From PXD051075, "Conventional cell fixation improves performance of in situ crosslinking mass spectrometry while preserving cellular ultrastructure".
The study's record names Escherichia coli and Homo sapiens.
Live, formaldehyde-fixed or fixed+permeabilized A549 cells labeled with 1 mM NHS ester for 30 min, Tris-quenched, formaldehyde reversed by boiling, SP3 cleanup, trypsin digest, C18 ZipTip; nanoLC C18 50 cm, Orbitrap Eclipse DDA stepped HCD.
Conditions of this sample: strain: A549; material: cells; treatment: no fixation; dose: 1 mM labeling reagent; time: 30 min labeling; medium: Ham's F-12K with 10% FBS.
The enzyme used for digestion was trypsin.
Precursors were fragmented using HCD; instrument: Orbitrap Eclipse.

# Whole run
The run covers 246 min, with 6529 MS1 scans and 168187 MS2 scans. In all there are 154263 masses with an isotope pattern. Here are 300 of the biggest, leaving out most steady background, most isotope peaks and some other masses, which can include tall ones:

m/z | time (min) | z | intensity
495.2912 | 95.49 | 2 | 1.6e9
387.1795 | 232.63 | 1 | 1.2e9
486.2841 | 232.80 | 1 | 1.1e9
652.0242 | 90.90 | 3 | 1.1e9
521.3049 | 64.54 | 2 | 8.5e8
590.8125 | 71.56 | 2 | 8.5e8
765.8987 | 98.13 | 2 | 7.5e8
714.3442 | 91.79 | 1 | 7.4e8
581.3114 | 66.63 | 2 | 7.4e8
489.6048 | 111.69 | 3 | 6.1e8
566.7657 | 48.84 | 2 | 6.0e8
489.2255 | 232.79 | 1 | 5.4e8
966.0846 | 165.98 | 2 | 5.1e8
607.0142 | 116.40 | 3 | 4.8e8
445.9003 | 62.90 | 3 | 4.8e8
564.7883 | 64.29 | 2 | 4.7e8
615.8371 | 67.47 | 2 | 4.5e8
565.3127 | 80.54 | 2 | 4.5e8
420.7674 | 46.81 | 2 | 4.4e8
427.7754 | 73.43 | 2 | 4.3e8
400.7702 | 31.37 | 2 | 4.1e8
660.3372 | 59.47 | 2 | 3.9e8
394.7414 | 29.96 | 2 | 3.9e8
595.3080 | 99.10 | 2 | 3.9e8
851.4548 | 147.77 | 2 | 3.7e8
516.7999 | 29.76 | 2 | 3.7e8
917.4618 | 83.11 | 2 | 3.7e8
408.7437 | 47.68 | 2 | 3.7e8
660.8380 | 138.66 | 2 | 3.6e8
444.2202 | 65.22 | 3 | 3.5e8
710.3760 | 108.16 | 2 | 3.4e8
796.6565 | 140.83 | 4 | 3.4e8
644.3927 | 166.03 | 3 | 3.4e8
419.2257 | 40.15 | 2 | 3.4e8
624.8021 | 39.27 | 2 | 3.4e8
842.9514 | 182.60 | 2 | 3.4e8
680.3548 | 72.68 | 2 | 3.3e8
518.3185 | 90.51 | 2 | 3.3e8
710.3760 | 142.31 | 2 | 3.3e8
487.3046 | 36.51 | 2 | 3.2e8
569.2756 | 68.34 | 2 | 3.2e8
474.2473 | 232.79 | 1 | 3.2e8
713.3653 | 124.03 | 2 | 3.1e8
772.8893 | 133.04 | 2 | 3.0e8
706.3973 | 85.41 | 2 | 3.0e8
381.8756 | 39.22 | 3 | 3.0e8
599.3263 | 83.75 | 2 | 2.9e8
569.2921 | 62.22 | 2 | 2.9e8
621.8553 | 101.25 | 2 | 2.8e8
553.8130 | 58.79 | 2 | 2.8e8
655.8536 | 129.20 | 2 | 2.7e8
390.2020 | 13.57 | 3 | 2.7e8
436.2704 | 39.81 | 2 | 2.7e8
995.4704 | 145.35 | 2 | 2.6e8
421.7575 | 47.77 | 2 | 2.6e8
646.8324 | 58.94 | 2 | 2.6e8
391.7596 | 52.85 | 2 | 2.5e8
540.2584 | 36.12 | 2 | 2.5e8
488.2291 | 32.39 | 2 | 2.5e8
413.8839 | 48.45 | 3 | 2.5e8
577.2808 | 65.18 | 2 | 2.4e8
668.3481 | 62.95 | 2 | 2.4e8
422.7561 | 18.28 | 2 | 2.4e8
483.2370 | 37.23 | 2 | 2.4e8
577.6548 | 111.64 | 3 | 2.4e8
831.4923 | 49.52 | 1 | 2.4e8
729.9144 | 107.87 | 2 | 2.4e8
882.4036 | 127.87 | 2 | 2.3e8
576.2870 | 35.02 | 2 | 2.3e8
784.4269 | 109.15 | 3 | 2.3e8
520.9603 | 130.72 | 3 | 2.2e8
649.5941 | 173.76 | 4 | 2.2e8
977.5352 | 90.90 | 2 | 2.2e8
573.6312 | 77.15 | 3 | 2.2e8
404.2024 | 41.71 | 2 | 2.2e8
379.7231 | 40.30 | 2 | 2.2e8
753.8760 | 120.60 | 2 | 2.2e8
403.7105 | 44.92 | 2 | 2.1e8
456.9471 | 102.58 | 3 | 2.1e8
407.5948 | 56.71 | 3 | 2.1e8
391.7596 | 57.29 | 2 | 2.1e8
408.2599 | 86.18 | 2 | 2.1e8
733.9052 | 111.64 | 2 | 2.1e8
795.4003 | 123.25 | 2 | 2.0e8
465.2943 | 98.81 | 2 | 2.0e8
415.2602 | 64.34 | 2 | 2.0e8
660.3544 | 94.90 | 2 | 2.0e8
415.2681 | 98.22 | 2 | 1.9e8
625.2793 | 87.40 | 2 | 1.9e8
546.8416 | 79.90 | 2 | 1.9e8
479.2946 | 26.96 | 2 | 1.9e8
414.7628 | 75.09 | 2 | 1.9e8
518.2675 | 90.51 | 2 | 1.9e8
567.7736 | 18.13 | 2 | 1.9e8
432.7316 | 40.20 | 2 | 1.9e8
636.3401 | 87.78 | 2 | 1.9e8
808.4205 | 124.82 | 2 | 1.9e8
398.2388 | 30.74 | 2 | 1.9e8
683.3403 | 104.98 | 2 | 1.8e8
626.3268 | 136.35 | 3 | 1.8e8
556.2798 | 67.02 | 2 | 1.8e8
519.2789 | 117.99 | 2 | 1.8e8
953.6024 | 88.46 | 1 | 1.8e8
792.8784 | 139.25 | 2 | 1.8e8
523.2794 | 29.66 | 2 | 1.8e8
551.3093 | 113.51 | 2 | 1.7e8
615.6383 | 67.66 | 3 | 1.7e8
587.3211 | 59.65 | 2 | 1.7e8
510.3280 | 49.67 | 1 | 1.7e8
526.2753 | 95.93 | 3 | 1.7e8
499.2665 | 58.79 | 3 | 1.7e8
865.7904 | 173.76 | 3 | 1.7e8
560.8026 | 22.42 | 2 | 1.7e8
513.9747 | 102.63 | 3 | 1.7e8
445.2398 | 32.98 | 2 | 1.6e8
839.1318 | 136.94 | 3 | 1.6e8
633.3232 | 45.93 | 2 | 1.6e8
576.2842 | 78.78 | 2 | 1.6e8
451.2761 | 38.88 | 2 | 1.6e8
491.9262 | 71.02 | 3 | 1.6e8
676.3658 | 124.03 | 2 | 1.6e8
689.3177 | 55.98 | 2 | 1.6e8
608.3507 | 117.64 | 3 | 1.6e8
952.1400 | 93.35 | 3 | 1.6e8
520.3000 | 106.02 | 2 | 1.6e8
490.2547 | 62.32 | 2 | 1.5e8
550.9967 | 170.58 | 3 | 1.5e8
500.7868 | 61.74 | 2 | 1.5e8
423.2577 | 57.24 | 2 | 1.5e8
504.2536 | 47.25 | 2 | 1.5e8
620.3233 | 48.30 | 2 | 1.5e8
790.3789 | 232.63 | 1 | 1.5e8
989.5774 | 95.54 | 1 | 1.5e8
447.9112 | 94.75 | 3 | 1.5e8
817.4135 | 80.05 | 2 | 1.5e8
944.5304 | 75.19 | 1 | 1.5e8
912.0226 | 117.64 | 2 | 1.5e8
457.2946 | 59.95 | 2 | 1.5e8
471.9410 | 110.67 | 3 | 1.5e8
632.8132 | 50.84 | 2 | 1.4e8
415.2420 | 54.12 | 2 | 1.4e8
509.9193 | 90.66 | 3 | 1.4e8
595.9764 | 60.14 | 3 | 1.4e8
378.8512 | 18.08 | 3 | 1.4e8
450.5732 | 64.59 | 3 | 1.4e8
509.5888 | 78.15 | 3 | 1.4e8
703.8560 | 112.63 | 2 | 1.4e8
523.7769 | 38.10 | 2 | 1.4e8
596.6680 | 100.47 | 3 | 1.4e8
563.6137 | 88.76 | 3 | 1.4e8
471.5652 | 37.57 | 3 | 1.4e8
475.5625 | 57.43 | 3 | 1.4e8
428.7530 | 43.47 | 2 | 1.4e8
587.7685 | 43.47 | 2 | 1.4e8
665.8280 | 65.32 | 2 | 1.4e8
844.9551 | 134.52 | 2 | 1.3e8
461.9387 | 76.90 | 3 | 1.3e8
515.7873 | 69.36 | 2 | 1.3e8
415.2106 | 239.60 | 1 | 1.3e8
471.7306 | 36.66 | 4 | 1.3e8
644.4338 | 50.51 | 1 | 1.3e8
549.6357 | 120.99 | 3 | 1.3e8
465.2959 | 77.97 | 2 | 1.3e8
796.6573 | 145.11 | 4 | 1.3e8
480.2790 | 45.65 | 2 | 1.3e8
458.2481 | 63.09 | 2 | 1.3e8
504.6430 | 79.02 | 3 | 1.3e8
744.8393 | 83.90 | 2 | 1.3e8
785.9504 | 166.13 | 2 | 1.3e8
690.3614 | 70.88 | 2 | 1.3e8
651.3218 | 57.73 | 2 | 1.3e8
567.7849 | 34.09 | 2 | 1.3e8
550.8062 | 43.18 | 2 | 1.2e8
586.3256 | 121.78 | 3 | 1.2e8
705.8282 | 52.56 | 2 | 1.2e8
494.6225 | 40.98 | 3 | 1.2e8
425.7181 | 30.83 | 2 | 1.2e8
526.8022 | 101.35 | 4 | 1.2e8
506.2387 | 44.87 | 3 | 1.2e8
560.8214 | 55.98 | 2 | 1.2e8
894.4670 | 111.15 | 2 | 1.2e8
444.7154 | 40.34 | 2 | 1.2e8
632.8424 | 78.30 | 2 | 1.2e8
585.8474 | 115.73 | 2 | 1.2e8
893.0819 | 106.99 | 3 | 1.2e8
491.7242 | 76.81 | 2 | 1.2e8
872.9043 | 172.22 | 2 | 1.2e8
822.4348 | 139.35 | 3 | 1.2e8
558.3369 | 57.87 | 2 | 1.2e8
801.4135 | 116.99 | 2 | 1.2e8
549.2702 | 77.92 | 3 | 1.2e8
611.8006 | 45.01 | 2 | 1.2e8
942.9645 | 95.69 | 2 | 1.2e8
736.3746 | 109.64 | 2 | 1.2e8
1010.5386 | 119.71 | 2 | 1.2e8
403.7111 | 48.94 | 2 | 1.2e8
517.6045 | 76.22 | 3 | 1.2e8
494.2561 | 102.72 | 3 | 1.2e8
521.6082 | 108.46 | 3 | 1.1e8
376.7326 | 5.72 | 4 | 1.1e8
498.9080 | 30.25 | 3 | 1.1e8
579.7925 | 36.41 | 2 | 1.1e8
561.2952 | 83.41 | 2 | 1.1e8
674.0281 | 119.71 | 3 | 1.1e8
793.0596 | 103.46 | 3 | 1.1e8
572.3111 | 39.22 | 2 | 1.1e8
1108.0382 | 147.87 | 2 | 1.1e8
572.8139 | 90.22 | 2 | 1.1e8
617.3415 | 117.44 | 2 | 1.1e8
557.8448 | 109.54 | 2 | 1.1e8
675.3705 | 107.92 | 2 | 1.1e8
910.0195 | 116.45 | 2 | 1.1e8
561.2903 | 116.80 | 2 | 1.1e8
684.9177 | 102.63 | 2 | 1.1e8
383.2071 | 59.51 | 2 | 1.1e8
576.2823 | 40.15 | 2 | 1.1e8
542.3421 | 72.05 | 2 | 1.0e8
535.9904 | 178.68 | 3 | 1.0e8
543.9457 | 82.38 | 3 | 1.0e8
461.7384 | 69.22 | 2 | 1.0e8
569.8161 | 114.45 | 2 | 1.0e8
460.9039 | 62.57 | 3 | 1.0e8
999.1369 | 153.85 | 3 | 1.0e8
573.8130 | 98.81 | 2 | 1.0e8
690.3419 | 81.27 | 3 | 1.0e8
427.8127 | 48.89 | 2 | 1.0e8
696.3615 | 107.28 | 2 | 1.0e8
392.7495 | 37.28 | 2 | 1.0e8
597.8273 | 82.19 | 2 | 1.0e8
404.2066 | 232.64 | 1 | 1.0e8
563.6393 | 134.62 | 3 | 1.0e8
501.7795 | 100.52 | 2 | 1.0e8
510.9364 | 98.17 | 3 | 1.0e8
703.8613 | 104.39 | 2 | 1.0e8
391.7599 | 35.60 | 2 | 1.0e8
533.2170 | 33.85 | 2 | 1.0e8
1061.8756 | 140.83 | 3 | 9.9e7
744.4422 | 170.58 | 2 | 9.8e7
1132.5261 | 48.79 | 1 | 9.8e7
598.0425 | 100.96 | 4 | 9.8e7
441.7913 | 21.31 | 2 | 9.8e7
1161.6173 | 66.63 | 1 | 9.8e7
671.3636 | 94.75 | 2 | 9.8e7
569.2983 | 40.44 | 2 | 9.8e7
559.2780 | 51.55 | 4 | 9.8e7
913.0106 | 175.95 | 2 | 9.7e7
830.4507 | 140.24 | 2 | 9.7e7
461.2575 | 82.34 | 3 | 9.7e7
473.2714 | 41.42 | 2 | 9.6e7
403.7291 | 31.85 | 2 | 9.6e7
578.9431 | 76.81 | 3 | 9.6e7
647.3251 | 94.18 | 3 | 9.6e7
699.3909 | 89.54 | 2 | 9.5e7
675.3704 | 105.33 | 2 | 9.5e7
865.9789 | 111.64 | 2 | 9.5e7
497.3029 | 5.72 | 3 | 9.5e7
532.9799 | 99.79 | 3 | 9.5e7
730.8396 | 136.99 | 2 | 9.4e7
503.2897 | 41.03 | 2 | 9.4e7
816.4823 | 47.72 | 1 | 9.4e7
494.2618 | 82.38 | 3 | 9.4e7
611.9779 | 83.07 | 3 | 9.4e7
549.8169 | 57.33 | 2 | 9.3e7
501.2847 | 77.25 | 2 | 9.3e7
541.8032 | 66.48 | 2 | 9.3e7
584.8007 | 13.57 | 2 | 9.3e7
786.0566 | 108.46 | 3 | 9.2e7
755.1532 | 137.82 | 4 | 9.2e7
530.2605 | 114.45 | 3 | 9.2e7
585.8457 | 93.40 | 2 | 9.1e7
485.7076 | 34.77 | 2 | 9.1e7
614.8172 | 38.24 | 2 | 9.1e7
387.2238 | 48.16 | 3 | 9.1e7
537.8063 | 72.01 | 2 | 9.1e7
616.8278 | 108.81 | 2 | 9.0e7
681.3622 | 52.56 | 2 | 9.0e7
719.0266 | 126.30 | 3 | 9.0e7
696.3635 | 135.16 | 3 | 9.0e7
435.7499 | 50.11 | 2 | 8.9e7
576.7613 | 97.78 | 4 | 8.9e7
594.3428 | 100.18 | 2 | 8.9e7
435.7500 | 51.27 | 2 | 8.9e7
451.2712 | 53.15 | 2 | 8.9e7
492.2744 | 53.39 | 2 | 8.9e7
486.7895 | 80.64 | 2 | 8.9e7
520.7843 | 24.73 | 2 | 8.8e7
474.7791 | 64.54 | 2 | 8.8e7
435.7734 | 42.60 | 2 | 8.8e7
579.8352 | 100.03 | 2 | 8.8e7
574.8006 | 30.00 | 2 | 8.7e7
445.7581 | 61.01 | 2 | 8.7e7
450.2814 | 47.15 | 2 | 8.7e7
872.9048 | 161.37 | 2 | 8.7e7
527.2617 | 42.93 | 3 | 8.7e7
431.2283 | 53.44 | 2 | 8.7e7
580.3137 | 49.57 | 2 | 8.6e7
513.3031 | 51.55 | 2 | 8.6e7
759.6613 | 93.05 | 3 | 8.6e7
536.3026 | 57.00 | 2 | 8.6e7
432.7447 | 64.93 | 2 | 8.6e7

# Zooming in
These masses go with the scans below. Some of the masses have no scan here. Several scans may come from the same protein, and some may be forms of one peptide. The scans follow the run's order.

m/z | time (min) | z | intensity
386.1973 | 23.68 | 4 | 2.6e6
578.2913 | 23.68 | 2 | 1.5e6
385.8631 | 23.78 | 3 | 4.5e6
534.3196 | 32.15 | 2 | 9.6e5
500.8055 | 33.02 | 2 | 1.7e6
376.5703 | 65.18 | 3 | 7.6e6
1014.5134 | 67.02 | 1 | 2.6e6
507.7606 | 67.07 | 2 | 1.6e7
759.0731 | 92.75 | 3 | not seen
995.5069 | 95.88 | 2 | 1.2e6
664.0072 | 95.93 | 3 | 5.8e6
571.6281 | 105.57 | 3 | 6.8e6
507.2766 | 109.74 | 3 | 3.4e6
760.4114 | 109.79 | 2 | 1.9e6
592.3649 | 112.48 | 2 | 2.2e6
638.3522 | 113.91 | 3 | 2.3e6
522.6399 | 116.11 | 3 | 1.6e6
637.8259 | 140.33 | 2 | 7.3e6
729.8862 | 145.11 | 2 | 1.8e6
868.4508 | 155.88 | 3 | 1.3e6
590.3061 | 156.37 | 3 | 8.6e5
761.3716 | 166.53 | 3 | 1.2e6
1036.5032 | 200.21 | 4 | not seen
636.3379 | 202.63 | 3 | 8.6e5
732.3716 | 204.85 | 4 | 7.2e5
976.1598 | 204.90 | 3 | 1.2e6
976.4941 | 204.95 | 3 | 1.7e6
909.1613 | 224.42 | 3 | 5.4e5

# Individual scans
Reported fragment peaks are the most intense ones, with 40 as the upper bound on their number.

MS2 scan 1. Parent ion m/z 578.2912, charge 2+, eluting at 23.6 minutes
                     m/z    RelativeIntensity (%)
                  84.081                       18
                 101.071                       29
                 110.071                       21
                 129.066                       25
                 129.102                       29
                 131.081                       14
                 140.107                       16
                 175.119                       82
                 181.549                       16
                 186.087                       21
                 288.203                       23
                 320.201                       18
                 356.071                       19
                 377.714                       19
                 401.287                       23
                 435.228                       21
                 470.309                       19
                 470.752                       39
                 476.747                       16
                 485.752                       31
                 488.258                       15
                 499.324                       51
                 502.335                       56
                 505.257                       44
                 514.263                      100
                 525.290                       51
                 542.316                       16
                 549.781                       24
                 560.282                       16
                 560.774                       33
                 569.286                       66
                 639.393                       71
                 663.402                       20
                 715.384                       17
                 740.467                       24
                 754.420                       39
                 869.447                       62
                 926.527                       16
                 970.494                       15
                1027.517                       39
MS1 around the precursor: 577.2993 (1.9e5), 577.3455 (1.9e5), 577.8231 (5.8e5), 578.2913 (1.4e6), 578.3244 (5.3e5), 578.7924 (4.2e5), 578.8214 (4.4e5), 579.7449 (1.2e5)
Fragment matches: 101.07 is a2, 110.07 is imm. H, 129.07 is b2, 175.12 is y1, 186.09 is b3, 288.20 is y2, 320.20 is y5^2, 377.71 is y6^2, 401.29 is y3, 435.23 is y7^2, 476.75 is y8-H2O^2, 485.75 is y8^2, 502.34 is y4, 505.26 is y9-H2O^2, 514.26 is y9^2, 549.78 is y10^2, 569.29 is prec-H2O^2, 639.39 is y5, 754.42 is y6, 869.45 is y7, 970.49 is y8, 1027.52 is y9
Call: GAGTDDHTLIR 99%

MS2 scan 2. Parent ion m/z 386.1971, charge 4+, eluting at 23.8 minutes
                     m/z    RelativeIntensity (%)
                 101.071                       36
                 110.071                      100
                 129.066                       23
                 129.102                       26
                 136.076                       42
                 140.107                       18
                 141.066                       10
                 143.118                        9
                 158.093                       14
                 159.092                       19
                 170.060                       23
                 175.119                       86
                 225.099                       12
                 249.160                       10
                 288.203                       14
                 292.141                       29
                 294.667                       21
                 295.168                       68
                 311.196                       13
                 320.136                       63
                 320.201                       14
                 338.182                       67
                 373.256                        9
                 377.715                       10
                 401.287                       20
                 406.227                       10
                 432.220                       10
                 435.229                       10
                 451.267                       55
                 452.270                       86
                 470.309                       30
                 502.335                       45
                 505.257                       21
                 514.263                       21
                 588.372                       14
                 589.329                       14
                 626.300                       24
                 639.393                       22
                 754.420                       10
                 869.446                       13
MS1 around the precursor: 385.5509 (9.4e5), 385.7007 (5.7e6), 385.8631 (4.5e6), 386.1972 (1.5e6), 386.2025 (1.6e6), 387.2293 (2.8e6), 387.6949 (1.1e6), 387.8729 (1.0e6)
Relative to scan 1, the neutral mass is about 386.19 Da heavier. Recurring here: that scan's y4, y5, y5^2, y6, y6^2, y7, y7^2 and y9^2.
Fragment matches: 110.07 is imm. H, 158.09 is y1-NH3, 175.12 is y1, 288.20 is y2, 311.20 is y5-H2O^2, 320.20 is y5^2, 377.72 is y6^2, 401.29 is y3, 435.23 is y7^2, 502.34 is y4, 505.26 is y9-H2O^2, 514.26 is y9^2, 639.39 is y5, 754.42 is y6, 869.45 is y7
Call: AMK[+56.0262]GAGTDDHTLIR 90%

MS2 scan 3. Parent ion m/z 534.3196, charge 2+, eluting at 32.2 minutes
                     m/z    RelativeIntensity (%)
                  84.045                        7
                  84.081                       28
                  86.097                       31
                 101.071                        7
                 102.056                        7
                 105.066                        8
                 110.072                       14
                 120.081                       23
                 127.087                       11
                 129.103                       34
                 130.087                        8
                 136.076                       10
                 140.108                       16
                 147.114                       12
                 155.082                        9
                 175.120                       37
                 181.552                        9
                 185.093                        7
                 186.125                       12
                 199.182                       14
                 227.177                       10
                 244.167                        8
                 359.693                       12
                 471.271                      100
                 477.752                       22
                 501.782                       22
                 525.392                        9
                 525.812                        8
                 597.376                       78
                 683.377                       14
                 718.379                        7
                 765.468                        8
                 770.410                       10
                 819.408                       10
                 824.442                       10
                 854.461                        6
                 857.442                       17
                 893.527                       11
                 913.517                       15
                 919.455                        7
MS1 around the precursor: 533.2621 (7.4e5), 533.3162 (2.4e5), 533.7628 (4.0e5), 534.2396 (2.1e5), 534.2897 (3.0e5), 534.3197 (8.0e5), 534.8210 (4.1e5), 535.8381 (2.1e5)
Fragment matches: 84.05 is imm. Q-NH3, 86.10 is imm. L/I, 101.07 is imm. Q, 175.12 is y1, 199.18 is a2, 227.18 is b2, 471.27 is y4, 525.81 is prec-NH3^2, 597.38 is b5, 765.47 is b7, 824.44 is y7-NH3, 893.53 is b8
Call: LLVRDPAQR 95%

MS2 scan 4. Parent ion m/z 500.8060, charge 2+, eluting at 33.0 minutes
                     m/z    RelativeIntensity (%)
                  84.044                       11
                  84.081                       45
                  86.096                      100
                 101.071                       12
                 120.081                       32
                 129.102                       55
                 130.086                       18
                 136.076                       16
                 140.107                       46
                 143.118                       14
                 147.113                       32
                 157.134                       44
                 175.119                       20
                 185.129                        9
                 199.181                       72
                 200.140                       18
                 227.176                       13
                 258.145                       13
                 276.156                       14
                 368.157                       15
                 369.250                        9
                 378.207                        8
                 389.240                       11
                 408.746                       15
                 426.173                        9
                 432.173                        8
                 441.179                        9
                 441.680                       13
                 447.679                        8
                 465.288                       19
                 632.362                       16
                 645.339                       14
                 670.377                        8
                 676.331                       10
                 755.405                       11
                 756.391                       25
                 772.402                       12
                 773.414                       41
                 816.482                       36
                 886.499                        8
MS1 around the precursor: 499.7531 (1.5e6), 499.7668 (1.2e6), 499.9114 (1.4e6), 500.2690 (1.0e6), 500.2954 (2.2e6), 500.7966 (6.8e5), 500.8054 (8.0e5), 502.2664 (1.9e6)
Fragment matches: 84.04 is imm. Q-NH3, 84.08 is imm. K-NH3, 86.10 is imm. L/I, 101.07 is imm. Q, 129.10 is y1-H2O, 130.09 is y1-NH3, 147.11 is y1, 157.13 is a2, 185.13 is b2, 408.75 is y7^2, 465.29 is y8^2, 816.48 is y7
Call: ALSDLQLIK 35%; ALDKIAEIK 15%; ALDKIAIEK 5%

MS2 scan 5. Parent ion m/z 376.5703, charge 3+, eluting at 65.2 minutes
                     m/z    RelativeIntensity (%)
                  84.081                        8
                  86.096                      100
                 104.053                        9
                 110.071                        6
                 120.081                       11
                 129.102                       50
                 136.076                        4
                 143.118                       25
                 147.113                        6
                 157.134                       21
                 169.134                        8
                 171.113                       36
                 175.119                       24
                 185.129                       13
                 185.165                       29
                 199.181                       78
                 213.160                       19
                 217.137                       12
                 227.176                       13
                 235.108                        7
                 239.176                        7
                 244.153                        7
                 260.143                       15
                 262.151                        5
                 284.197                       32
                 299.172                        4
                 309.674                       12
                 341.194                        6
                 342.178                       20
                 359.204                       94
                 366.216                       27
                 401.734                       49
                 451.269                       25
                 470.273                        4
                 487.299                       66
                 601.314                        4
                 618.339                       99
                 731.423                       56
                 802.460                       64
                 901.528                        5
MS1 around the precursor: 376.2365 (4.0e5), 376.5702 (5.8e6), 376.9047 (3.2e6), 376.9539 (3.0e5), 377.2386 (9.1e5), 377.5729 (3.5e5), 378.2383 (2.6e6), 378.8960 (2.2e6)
Fragment matches: 84.08 is imm. K-NH3, 86.10 is imm. L/I, 104.05 is imm. M, 143.12 is int(VA-CO), 157.13 is int(AL-CO), 171.11 is int(VA), 175.12 is y1, 185.13 is int(AL), 185.17 is int(IV-CO), 199.18 is a2, 213.16 is int(IV), 227.18 is b2, 244.15 is y4^2, 260.14 is int(MK), 262.15 is y2, 284.20 is int(IVA), 309.67 is y5^2, 341.19 is y3-H2O, 342.18 is y3-NH3, 359.20 is y3, 366.22 is y6^2, 401.73 is y7^2, 451.27 is y8^2, 470.27 is y4-NH3, 487.30 is y4, 601.31 is y5-NH3, 618.34 is y5, 731.42 is y6, 802.46 is y7, 901.53 is y8
Call: LIVALMKPSR 99%

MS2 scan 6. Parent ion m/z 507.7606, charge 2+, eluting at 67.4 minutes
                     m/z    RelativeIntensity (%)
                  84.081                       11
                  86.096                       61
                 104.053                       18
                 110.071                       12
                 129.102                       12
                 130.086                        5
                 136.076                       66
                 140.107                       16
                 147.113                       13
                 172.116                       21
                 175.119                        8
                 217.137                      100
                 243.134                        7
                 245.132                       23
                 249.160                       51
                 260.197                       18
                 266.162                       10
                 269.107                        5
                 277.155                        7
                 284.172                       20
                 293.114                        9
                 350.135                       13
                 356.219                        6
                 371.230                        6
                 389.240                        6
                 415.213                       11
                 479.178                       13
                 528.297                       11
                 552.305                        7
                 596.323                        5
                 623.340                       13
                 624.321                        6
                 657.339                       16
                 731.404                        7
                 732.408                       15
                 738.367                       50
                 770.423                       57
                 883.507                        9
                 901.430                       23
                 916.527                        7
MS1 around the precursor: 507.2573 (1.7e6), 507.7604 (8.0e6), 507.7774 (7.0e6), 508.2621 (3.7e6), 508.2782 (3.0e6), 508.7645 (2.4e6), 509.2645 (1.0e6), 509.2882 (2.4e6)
Fragment matches: 84.08 is imm. K-NH3, 86.10 is imm. L/I, 129.10 is y1-H2O, 130.09 is y1-NH3, 136.08 is imm. Y, 147.11 is y1, 243.13 is int(EL), 249.16 is a2, 260.20 is y2, 277.16 is b2, 293.11 is int(YE), 350.14 is int(YDA), 371.23 is y3-H2O, 389.24 is y3, 479.18 is int(DAYE), 552.31 is y4, 623.34 is y5, 738.37 is y6, 901.43 is y7
Call: LYDAYELK 99%
Further peaks fit a co-eluting peptide: MILEIMHK [z=2] - 245.13 is b2, 284.17 is y2, 415.21 is y3, 528.30 is y4, 657.34 is y5, 770.42 is y6, 883.51 is y7

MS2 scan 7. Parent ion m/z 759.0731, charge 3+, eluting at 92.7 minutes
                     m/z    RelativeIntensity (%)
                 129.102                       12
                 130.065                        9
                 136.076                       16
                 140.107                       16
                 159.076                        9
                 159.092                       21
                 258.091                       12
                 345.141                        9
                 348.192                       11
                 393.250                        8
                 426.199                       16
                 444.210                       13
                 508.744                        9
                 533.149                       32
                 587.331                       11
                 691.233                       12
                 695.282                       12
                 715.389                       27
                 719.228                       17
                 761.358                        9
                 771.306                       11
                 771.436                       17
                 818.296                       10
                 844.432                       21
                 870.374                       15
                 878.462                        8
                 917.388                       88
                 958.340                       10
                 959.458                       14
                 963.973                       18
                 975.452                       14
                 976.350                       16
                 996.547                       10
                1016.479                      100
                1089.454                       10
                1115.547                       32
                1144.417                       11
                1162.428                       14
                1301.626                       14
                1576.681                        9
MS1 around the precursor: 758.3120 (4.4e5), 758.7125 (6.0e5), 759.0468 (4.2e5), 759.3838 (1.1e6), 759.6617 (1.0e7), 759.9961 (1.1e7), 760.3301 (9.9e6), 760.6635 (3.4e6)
Fragment matches: no ion series assigned
Call: unassigned

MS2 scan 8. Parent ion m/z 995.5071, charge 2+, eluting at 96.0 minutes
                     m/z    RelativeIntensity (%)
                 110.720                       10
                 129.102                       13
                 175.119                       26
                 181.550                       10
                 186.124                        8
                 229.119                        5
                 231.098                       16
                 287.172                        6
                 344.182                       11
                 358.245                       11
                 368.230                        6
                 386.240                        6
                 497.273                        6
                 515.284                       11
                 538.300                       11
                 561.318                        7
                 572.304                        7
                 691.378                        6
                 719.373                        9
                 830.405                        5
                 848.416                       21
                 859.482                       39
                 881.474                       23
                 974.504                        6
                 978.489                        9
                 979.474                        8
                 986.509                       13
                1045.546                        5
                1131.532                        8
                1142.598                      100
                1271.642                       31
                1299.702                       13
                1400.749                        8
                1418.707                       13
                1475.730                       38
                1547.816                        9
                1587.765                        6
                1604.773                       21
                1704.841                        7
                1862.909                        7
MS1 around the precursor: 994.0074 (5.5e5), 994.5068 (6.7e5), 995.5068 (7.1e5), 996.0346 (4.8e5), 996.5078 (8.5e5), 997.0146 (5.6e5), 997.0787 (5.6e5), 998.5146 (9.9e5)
Fragment matches: 175.12 is y1, 186.12 is b2, 229.12 is int(VE), 287.17 is b3, 358.25 is a4, 368.23 is b4-H2O, 386.24 is b4, 497.27 is b5-H2O, 515.28 is b5, 561.32 is y4, 572.30 is b6, 691.38 is a7, 719.37 is b7, 830.41 is b8-H2O, 848.42 is b8, 859.48 is y6, 974.50 is y7, 986.51 is prec-H2O^2, 1045.55 is y8, 1131.53 is b11, 1142.60 is y9, 1271.64 is y10, 1418.71 is y11, 1475.73 is y12, 1604.77 is y13
Call: KGTVEGFEPADNK[+56.0262]C[+57.0215]LLR 90%

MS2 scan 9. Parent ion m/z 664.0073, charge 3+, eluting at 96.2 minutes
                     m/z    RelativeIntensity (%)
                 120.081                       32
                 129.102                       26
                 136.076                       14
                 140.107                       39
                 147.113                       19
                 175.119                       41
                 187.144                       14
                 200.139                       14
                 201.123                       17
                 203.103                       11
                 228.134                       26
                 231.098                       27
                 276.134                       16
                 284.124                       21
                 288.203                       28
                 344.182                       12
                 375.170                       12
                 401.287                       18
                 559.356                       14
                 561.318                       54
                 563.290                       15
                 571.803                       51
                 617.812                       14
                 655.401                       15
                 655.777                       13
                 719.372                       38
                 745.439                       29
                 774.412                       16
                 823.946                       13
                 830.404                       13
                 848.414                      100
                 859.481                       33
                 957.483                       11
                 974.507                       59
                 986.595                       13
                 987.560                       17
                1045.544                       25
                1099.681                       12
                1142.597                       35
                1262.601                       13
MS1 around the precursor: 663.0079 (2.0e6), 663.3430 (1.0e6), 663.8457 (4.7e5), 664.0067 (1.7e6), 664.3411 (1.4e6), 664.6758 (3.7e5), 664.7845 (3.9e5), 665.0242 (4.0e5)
The same neutral mass as scan 8, in a different charge state and at about the same time. The peaks in common include scan 8's b7, b8, y1, y4, y6, y7, y8 and y9.
Fragment matches: 120.08 is imm. F, 175.12 is y1, 201.12 is int(TV), 284.12 is int(PAD), 288.20 is y2, 401.29 is y3, 561.32 is y4, 563.29 is y9-NH3^2, 571.80 is y9^2, 719.37 is b7, 745.44 is y5, 830.40 is b8-H2O, 848.41 is b8, 859.48 is y6, 957.48 is y7-NH3, 974.51 is y7, 1045.54 is y8, 1142.60 is y9
Call: KGTVEGFEPADNK[+56.0262]C[+57.0215]LLR 90%

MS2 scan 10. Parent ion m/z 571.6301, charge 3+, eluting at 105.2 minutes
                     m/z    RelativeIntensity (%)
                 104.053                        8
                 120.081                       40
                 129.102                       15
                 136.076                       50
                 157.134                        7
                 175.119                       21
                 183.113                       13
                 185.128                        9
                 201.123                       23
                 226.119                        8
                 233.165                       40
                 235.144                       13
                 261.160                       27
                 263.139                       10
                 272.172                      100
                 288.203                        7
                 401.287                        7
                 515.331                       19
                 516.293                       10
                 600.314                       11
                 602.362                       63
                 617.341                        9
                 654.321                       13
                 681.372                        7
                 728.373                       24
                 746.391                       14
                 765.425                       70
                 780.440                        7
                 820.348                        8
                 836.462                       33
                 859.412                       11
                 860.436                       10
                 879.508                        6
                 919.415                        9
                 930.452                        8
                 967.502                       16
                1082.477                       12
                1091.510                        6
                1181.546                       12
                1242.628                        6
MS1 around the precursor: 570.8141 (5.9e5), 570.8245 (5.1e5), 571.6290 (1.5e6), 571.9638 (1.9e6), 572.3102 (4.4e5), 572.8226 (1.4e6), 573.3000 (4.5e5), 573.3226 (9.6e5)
Fragment matches: 104.05 is imm. M, 120.08 is imm. F, 136.08 is imm. Y, 175.12 is y1, 201.12 is a2, 288.20 is y2, 401.29 is y3, 515.33 is y4, 600.31 is b5-H2O, 602.36 is y5, 728.37 is b6-H2O, 746.39 is b6, 765.43 is y6, 836.46 is y7, 859.41 is b7-H2O, 930.45 is b8-H2O, 967.50 is y8, 1242.63 is y10
Call: EVNKFQMAYSNLLR 99%

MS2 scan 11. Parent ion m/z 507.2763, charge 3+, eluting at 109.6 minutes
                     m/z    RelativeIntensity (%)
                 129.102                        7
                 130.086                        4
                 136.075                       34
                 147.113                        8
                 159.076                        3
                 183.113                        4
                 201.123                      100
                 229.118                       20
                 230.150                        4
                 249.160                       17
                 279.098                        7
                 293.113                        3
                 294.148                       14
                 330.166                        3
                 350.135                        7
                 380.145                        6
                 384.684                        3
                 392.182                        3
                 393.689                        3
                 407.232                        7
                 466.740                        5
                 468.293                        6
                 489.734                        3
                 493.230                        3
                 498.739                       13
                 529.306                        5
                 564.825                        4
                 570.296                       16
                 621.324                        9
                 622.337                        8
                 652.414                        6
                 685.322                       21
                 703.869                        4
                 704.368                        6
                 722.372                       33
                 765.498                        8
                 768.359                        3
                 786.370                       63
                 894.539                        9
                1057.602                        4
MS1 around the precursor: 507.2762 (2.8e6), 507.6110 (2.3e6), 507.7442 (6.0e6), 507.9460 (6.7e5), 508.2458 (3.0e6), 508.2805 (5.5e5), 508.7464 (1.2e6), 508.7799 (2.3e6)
Against scan 6, the neutral mass is about 505.30 Da heavier. Recurring here: that scan's y1. Shifted by that mass: that scan's y2 to 765.50 (y6 here), y3 to 894.54 (y7 here), y4 to 1057.60 (y8 here).
Fragment matches: 129.10 is y1-H2O, 130.09 is y1-NH3, 136.08 is imm. Y, 147.11 is y1, 249.16 is a2, 350.14 is int(YDA), 392.18 is b3, 468.29 is y4, 529.31 is y8^2, 564.83 is y9^2, 622.34 is y10^2, 652.41 is y5, 703.87 is y11^2, 704.37 is y11^2 13C, 765.50 is y6, 894.54 is y7, 1057.60 is y8
Call: LYDAYELK[+56.0262]HALK 90%

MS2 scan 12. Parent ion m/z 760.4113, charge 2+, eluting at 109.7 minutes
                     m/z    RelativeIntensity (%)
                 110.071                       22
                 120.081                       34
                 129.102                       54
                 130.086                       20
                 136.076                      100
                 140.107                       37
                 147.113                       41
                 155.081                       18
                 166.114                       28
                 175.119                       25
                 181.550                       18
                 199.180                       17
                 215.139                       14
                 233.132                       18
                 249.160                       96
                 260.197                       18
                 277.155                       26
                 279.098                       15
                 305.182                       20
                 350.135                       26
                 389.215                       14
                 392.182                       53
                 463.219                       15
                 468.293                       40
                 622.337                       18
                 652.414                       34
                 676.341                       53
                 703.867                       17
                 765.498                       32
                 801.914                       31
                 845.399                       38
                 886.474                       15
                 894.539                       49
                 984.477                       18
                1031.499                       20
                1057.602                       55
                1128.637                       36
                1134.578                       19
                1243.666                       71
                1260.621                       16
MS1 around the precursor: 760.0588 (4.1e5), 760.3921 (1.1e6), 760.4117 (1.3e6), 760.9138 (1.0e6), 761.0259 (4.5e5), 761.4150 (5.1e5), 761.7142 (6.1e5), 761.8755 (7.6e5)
The same neutral mass as scan 11, in a different charge state and at about the same time. Recurring here: that scan's y1, y4, y5, y6, y7, y8, y10^2 and y11^2.
Fragment matches: 110.07 is imm. H, 129.10 is y1-H2O, 130.09 is y1-NH3, 136.08 is imm. Y, 147.11 is y1, 249.16 is a2, 260.20 is y2, 277.16 is b2, 279.10 is int(YD), 350.14 is int(YDA), 392.18 is b3, 463.22 is b4, 468.29 is y4, 622.34 is y10^2, 652.41 is y5, 703.87 is y11^2, 765.50 is y6, 894.54 is y7, 1057.60 is y8, 1128.64 is y9, 1243.67 is y10, 1260.62 is b10
Call: LYDAYELK[+56.0262]HALK 90%

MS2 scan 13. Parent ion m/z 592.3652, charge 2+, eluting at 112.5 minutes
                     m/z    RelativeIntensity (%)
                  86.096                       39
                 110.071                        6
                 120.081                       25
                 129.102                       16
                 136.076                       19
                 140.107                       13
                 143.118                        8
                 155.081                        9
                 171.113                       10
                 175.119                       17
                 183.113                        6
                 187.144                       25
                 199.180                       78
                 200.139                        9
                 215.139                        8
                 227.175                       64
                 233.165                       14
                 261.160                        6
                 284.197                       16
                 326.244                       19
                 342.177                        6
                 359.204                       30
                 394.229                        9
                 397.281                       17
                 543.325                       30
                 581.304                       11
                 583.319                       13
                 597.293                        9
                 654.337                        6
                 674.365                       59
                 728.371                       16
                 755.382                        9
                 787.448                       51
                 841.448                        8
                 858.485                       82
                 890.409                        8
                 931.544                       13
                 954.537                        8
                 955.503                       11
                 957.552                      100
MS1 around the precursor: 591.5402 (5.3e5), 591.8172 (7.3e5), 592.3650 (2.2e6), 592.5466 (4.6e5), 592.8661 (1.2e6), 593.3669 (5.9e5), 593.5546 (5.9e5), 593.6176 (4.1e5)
Against scan 5, this peptide measures about 56.03 Da heavier. Shared peaks include that scan's b2, y1 and y3. Moved by the same mass, divided by the ion's charge: that scan's y4 to 543.33, y5 to 674.37, y6 to 787.45, y6^2 to 394.23, y7 to 858.49.
Fragment matches: 86.10 is imm. L/I, 143.12 is int(VA-CO), 171.11 is int(VA), 175.12 is y1, 199.18 is a2, 227.18 is b2, 284.20 is int(IVA), 326.24 is b3, 342.18 is y3-NH3, 359.20 is y3, 394.23 is y6^2, 397.28 is b4, 543.33 is y4, 674.37 is y5, 787.45 is y6, 858.49 is y7, 957.55 is y8
Call: LIVALMK[+56.0262]PSR 90%

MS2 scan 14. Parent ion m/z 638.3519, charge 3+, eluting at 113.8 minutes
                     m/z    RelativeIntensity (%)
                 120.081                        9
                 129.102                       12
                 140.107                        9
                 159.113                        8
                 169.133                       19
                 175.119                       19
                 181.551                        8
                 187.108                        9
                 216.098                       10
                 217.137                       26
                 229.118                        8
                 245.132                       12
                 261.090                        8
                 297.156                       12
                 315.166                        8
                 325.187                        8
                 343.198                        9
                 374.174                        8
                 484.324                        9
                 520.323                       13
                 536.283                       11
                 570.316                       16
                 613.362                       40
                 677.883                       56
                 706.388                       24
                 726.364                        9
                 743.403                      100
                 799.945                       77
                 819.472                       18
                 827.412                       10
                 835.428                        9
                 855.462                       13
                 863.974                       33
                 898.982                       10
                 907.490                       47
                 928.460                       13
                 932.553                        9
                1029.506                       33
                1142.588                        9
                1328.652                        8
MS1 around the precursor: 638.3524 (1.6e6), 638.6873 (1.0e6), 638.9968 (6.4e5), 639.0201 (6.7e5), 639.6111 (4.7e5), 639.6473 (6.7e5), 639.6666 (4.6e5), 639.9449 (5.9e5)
Fragment matches: 159.11 is a2, 175.12 is y1, 187.11 is b2, 216.10 is int(SQ), 217.14 is int(LM-CO), 245.13 is int(LM), 261.09 is int(ME), 297.16 is b3-H2O, 315.17 is b3, 374.17 is int(LME), 484.32 is y4, 520.32 is y8^2, 613.36 is y9^2, 677.88 is y10^2, 743.40 is y11^2, 799.95 is y12^2, 855.46 is y13-NH3^2, 863.97 is y13^2, 898.98 is y14-NH3^2, 907.49 is y14^2
Call: VSQLMEWTNK[+56.0262]RPVIR 80%

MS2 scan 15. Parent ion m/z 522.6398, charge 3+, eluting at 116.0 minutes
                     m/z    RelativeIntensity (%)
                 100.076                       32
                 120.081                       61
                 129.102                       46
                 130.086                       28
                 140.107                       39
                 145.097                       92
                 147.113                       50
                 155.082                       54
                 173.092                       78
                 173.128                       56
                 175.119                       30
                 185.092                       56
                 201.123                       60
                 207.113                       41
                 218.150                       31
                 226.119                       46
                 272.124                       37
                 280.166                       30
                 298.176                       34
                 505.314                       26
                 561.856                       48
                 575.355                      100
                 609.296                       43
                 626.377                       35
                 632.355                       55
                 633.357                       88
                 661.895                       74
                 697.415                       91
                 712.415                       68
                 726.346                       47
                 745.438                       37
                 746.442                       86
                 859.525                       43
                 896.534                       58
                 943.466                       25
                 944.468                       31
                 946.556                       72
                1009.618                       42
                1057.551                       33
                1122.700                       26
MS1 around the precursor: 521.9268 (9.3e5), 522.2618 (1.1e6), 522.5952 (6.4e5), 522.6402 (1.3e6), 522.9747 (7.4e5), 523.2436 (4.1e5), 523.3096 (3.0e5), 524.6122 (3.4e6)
Fragment matches: 120.08 is imm. F, 129.10 is y1-H2O, 130.09 is y1-NH3, 145.10 is a2, 147.11 is y1, 155.08 is b2-H2O, 173.09 is b2, 201.12 is y2-NH3, 218.15 is y2, 226.12 is b3-H2O, 272.12 is int(AAE), 505.31 is y8^2, 561.86 is y9^2, 575.36 is y5, 626.38 is y10^2, 661.90 is y11^2, 697.42 is y12^2, 712.42 is y6, 896.53 is y7, 1009.62 is y8, 1122.70 is y9
Call: ATAAELLK[+56.0262]HPFLAK 90%

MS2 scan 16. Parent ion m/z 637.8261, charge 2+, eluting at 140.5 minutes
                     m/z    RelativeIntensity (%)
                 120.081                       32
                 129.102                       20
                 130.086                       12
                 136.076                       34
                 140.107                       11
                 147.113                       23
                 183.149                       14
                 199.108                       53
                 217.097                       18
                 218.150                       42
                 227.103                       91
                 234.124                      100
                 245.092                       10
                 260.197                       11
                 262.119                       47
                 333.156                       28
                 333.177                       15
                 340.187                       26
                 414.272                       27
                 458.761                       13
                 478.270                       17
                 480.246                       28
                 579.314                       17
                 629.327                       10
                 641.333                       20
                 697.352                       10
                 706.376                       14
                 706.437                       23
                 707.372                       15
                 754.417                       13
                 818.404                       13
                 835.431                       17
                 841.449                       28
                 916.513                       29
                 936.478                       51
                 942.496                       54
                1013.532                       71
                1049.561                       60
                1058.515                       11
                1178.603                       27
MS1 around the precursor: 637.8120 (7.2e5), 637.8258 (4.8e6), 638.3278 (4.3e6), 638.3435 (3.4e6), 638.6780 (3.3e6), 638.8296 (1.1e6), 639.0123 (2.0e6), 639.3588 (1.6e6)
Fragment matches: 120.08 is imm. F, 129.10 is y1-H2O, 130.09 is y1-NH3, 136.08 is imm. Y, 147.11 is y1, 234.12 is a2, 245.09 is b2-NH3, 260.20 is y2, 262.12 is b2, 333.16 is b3, 478.27 is y4, 641.33 is y5, 754.42 is y6, 841.45 is y7, 942.50 is y8, 1013.53 is y9
Call: NFATSLYSMIK 99%

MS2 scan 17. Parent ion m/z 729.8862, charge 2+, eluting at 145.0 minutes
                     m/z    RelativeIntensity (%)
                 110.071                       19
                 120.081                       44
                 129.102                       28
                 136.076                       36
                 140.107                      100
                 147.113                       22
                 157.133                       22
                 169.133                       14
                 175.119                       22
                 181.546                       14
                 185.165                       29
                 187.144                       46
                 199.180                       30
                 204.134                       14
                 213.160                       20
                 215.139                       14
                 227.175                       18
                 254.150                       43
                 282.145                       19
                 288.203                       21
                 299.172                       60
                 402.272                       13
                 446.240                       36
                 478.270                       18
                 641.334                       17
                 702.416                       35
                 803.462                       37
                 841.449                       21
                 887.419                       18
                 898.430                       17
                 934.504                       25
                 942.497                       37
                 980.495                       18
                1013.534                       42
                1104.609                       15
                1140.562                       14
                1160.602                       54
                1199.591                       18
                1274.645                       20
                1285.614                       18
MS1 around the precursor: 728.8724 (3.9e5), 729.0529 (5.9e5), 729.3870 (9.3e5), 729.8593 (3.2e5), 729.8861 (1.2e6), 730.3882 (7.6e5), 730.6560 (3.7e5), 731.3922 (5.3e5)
Relative to scan 16, the neutral mass is about 184.12 Da heavier. Recurring here: scan 16's y1, y4, y5, y7, y8 and y9. Moved by the same mass: scan 16's b2 to 446.24 (b3 here).
Fragment matches: 120.08 is imm. F, 129.10 is y1-H2O, 136.08 is imm. Y, 147.11 is y1, 157.13 is a1, 282.15 is b2-NH3, 299.17 is b2, 446.24 is b3, 478.27 is y4, 641.33 is y5, 841.45 is y7, 942.50 is y8, 1013.53 is y9, 1160.60 is y10, 1274.65 is y11
Call: K[+56.0262]NFATSLYSMIK 90%

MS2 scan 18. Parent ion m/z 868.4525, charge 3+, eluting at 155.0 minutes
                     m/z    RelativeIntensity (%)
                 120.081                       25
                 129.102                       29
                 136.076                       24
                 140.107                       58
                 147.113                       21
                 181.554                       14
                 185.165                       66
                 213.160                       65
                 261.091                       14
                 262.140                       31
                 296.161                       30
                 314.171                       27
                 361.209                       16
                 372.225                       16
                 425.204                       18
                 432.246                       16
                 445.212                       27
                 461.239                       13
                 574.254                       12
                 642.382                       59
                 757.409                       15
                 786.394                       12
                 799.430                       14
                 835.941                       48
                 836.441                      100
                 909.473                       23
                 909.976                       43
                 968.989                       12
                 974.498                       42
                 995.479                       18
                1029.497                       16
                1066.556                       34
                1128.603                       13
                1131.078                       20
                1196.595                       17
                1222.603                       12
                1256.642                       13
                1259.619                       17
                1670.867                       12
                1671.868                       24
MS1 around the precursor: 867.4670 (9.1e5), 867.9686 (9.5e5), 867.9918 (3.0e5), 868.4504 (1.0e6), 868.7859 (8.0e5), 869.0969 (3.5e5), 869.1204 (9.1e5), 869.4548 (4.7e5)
Fragment matches: 120.08 is imm. F, 129.10 is y1-H2O, 147.11 is y1, 185.17 is a2, 213.16 is b2, 262.14 is y2, 361.21 is y3, 432.25 is y4, 445.21 is int(MEK[+56.0262]), 461.24 is int(K[+56.0262]EF), 574.25 is int(MEK[+56.0262]E), 642.38 is y6, 757.41 is y7, 835.94 is y15^2, 909.47 is y16^2, 909.98 is y16^2 13C, 1256.64 is y11, 1670.87 is y15
Call: VLMEK[+56.0262]EFPGFLENQKDPLAVDK 40%

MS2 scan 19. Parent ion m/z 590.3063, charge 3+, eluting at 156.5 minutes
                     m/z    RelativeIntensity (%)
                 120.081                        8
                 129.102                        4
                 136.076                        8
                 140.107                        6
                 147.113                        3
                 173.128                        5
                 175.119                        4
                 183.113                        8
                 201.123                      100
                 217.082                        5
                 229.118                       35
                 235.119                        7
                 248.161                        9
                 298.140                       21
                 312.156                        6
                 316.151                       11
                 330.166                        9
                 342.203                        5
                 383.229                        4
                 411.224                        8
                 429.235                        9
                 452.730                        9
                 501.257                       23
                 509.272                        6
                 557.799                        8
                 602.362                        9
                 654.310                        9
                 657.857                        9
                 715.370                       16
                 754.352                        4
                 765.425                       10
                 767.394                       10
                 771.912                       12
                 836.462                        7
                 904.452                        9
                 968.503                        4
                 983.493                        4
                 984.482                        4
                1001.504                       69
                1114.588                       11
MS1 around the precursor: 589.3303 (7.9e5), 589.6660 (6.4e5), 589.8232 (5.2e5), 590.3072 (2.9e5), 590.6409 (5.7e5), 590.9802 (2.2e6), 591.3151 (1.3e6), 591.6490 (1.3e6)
Fragment matches: 120.08 is imm. F, 136.08 is imm. Y, 175.12 is y1, 201.12 is a2, 229.12 is b2, 509.27 is b4-H2O, 602.36 is y5, 765.43 is y6, 836.46 is y7
Call: EVNK[+56.0262]FQMAYSNLLR 40%

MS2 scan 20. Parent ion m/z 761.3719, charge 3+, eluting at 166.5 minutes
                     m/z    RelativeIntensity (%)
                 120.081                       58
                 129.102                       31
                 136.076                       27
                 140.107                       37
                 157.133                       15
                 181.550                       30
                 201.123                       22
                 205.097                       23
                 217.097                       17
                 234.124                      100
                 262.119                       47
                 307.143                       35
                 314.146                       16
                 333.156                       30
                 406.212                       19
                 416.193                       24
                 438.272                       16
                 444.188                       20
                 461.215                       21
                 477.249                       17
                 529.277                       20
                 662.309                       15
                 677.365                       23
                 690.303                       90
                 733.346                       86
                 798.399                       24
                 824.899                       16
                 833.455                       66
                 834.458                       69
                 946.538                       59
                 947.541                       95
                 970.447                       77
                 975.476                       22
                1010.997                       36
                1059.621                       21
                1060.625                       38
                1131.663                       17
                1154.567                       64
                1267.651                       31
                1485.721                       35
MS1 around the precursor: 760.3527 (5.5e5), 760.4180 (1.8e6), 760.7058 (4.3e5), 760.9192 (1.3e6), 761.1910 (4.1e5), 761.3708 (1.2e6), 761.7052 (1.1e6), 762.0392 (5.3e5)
Fragment matches: 120.08 is imm. F, 129.10 is y1-H2O, 136.08 is imm. Y, 201.12 is int(SL), 234.12 is a2, 262.12 is b2, 333.16 is b3, 416.19 is b4-H2O, 438.27 is y3, 798.40 is y7, 824.90 is y14^2, 970.45 is y9, 975.48 is y17^2, 1011.00 is y18^2, 1154.57 is y10, 1267.65 is y11, 1485.72 is y13
Call: NFATSLYSMIK[+56.0262]GDTSGDYKK 40%

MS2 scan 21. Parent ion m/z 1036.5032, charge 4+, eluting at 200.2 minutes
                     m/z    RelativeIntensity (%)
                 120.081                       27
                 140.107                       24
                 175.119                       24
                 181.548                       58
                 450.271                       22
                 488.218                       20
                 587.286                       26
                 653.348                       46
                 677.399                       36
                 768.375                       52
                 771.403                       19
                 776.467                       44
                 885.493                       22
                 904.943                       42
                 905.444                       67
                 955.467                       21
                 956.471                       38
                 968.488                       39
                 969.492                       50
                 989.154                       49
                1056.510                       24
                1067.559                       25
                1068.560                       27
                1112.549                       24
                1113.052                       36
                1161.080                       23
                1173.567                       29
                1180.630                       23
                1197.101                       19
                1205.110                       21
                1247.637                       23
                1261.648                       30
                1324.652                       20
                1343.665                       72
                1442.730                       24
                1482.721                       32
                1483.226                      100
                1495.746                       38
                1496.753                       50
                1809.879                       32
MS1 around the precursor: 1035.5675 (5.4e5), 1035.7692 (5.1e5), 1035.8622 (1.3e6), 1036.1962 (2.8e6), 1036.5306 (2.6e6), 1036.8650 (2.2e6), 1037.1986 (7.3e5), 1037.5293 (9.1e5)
Fragment matches: 120.08 is imm. F, 175.12 is y1, 768.38 is b8, 968.49 is y17^2, 1161.08 is y20^2, 1482.72 is b15
Call: QGGSPVIEGVDDAKEMAHTRQAC[+57.0215]TLLGISESHQM[+15.9949]GIFR via the M+1 peak 50%; QGGSPVIEGVDDAKEM[+15.9949]AHTRQAC[+57.0215]TLLGISESHQMGIFR via the M+1 peak 5%
The peaks do not settle the modification site.

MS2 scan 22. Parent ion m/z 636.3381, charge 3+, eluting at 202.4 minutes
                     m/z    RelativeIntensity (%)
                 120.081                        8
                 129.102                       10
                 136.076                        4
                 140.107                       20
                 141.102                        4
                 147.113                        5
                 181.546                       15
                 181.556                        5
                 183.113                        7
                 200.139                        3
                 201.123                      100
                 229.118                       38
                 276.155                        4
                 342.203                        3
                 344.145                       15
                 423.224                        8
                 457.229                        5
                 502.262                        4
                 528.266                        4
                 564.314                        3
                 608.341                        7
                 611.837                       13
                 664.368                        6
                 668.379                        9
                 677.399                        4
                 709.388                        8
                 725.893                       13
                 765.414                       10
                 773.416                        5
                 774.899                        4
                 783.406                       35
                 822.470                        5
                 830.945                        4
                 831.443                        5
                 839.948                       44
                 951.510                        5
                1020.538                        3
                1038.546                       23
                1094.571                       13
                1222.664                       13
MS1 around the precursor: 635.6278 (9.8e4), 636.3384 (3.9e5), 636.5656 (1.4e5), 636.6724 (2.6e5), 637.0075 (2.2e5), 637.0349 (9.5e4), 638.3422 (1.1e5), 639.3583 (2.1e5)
Fragment matches: no ion series assigned
Call: none found

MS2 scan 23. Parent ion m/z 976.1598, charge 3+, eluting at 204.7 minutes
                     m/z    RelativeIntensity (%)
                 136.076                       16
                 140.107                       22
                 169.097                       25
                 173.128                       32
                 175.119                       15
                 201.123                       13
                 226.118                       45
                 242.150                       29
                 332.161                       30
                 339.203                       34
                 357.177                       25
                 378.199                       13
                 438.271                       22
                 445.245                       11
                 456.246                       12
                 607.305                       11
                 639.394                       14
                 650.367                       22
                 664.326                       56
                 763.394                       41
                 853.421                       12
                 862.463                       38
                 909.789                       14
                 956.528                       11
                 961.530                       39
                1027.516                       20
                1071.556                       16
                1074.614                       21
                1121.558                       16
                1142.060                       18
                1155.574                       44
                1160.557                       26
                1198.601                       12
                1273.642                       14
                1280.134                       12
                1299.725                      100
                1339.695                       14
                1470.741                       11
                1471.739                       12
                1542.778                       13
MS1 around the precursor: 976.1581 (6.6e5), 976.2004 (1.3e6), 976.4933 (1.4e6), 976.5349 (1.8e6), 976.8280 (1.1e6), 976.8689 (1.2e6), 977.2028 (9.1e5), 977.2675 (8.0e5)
Fragment matches: 136.08 is imm. Y, 173.13 is a2, 175.12 is y1, 201.12 is b2, 639.39 is y5, 1027.52 is y9, 1155.57 is y11, 1339.70 is y12, 1470.74 is y13, 1471.74 is y13 13C
Call: SIPAYLAETLYYAMK[+56.0262]GAGTDDHTLIR 40%

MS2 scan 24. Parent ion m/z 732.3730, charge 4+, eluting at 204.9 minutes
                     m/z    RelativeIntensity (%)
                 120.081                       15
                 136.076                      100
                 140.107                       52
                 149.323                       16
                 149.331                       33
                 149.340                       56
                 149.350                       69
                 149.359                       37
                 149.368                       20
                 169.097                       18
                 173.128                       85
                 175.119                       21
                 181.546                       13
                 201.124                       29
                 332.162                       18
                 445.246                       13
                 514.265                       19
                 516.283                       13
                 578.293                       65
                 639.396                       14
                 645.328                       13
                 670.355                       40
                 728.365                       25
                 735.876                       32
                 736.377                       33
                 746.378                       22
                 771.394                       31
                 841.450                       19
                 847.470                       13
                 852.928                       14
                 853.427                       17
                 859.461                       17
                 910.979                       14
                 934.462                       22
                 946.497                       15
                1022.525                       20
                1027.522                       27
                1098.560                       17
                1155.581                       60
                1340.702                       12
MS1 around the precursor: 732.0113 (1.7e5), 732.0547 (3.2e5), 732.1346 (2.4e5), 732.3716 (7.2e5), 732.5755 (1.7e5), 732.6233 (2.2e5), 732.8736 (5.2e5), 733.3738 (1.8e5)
Relative to scan 2, the neutral mass is about 1384.70 Da heavier. Recurring here: that scan's y1, y5 and y9^2.
Fragment matches: 136.08 is imm. Y, 169.10 is int(PA), 173.13 is a2, 175.12 is y1, 201.12 is b2, 332.16 is int(PAY), 445.25 is int(IPAY), 514.27 is y9^2, 516.28 is int(PAYLA), 578.29 is y11^2, 639.40 is y5, 645.33 is int(PAYLAE), 670.36 is y12^2, 735.88 is y13^2, 736.38 is y13^2 13C, 771.39 is y14^2, 852.93 is y15^2, 853.43 is y22^3, 934.46 is y16^2, 946.50 is b9, 1027.52 is y9, 1098.56 is y10, 1155.58 is y11
Call: SIPAYLAETLYYAMK[+56.0262]GAGTDDHTLIR 90%

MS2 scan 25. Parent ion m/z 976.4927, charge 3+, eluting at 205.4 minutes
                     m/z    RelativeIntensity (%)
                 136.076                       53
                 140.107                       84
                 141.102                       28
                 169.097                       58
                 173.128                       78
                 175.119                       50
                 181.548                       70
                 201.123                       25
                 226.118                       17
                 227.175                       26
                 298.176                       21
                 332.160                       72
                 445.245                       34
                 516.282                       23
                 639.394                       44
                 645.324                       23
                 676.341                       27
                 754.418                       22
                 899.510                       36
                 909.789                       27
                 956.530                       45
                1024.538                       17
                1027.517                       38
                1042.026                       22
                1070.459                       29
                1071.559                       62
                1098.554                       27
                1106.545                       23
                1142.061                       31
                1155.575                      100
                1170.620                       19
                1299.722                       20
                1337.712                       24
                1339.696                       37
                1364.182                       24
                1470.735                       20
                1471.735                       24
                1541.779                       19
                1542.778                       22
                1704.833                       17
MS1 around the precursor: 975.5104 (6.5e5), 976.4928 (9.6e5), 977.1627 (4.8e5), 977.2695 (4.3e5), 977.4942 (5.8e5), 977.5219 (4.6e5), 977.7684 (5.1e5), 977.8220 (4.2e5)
Compared with scan 24, this peptide measures about 0.99 Da heavier. Recurring here: that scan's b2, y1, y5, y9, y10 and y11.
Fragment matches: 136.08 is imm. Y, 141.10 is int(PA-CO), 169.10 is int(PA), 173.13 is a2, 175.12 is y1, 201.12 is b2, 227.18 is int(LI), 298.18 is b3, 332.16 is int(PAY), 445.25 is int(IPAY), 516.28 is int(PAYLA), 639.39 is y5, 645.32 is int(PAYLAE), 754.42 is y6, 909.79 is y24^3, 1027.52 is y9, 1042.03 is y18^2, 1098.55 is y10, 1106.55 is y19^2, 1142.06 is y20^2, 1155.58 is y11, 1364.18 is y24^2, 1471.74 is y13, 1542.78 is y14
Call: SIPAYLAETLYYAMK[+57.0215]GAGTDDHTLIR 70%

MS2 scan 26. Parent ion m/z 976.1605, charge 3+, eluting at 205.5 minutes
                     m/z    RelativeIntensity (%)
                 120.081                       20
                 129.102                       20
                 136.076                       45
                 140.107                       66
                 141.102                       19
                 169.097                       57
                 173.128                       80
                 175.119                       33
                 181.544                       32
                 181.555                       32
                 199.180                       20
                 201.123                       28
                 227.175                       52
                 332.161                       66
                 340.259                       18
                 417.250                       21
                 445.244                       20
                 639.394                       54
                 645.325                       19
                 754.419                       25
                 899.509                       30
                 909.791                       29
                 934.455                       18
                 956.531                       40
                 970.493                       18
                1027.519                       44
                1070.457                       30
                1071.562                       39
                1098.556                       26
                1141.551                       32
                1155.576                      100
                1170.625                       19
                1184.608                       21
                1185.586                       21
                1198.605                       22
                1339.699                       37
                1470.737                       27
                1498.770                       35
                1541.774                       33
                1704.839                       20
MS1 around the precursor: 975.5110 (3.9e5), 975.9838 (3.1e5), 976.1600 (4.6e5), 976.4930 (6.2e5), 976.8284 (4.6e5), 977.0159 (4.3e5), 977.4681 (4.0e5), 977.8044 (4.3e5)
The same neutral mass as scan 24, at another charge. Recurring here: scan 24's b2, y1, y5, y9, y10, y11 and y16^2.
Fragment matches: 136.08 is imm. Y, 141.10 is int(PA-CO), 169.10 is int(PA), 173.13 is a2, 175.12 is y1, 199.18 is int(LI-CO), 201.12 is b2, 227.18 is int(LI), 332.16 is int(PAY), 445.24 is int(IPAY), 639.39 is y5, 645.33 is int(PAYLAE), 754.42 is y6, 934.46 is y16^2, 970.49 is y8, 1027.52 is y9, 1098.56 is y10, 1141.55 is y20^2, 1155.58 is y11, 1339.70 is y12, 1470.74 is y13, 1541.77 is y14, 1704.84 is y15
Call: SIPAYLAETLYYAMK[+56.0262]GAGTDDHTLIR 90%

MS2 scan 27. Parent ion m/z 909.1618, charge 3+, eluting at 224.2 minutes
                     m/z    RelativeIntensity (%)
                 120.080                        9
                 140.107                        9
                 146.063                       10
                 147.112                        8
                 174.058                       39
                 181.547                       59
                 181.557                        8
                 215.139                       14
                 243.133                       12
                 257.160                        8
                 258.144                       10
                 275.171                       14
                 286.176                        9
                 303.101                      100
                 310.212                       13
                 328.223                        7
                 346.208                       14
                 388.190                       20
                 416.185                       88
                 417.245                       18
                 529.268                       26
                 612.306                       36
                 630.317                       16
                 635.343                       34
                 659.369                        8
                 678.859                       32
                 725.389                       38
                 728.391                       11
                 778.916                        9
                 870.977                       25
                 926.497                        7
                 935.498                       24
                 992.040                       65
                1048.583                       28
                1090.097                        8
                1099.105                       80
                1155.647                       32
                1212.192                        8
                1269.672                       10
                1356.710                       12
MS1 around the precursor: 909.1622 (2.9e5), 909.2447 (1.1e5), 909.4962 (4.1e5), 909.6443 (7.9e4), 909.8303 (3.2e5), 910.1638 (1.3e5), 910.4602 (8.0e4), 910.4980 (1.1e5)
Fragment matches: 147.11 is y1, 257.16 is y2-H2O, 258.14 is y2-NH3, 275.17 is y2, 1090.10 is y19-H2O^2, 1099.11 is y19^2, 1155.65 is y20^2
Call: VNSDLVTNGLINKPQSLESRERQK 60%

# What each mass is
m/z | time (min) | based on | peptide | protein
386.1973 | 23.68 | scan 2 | AMK[+56.0262]GAGTDDHTLIR | ANXA5
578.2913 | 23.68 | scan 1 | GAGTDDHTLIR | ANXA5
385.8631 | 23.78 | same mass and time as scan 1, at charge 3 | GAGTDDHTLIR | ANXA5
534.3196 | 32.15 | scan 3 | LLVRDPAQR | PAK4
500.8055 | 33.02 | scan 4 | ALSDLQLIK (only a guess) | -
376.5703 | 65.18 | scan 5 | LIVALMKPSR | ANXA5
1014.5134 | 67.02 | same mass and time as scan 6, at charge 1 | LYDAYELK | ANXA5
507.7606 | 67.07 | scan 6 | LYDAYELK | ANXA5
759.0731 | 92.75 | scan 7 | unassigned | -
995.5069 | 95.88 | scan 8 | KGTVEGFEPADNK[+56.0262]C[+57.0215]LLR | SRP14
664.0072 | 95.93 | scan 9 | KGTVEGFEPADNK[+56.0262]C[+57.0215]LLR | SRP14
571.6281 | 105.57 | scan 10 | EVNKFQMAYSNLLR | SRP14
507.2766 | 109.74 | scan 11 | LYDAYELK[+56.0262]HALK | ANXA5
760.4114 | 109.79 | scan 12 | LYDAYELK[+56.0262]HALK | ANXA5
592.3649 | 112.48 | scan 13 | LIVALMK[+56.0262]PSR | ANXA5
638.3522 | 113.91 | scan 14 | VSQLMEWTNK[+56.0262]RPVIR (uncertain) | MAGT1, if the peptide is right
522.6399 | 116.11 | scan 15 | ATAAELLK[+56.0262]HPFLAK | PAK4
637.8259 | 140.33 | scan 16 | NFATSLYSMIK | ANXA5
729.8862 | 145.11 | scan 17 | K[+56.0262]NFATSLYSMIK | ANXA5
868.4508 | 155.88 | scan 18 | VLMEK[+56.0262]EFPGFLENQKDPLAVDK (only a guess) | S100A10, if the peptide is right
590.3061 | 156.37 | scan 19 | EVNK[+56.0262]FQMAYSNLLR (only a guess) | SRP14, if the peptide is right
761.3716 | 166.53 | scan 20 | NFATSLYSMIK[+56.0262]GDTSGDYKK (only a guess) | ANXA5, if the peptide is right
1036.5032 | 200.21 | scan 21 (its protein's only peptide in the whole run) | QGGSPVIEGVDDAKEMAHTRQAC[+57.0215]TLLGISESHQM[+15.9949]GIFR via the M+1 peak (only a guess) | MYO5A, if the peptide is right (rests on one peptide)
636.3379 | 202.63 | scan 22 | unassigned | -
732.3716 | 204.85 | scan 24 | SIPAYLAETLYYAMK[+56.0262]GAGTDDHTLIR | ANXA5
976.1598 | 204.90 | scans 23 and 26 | SIPAYLAETLYYAMK[+56.0262]GAGTDDHTLIR | ANXA5
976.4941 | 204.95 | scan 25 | SIPAYLAETLYYAMK[+57.0215]GAGTDDHTLIR (uncertain) | ANXA5, if the peptide is right
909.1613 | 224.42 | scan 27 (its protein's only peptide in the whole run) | VNSDLVTNGLINKPQSLESRERQK (uncertain) | STMND1, if the peptide is right (rests on one peptide)

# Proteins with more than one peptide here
- Scans 1, 2, 5, 6, 11, 12, 13, 16, 17, 24 and 26: 8 peptides of Annexin A5 (ANXA5, P08758). These scans cover residues 80-101, 246-271 and 290-301 of its 320 residues. Scans 20, 23 and 25 may belong here too.
- Scans 3 and 15: 2 peptides of Serine/threonine-protein kinase PAK 4 (PAK4, O96013). These scans cover residues 552-574 of its 591 residues.
- Scans 8, 9 and 10: 2 peptides of Signal recognition particle 14 kDa protein (SRP14, P37108). These scans cover residues 43-59 and 75-88 of its 136 residues. Scan 19 may belong here too.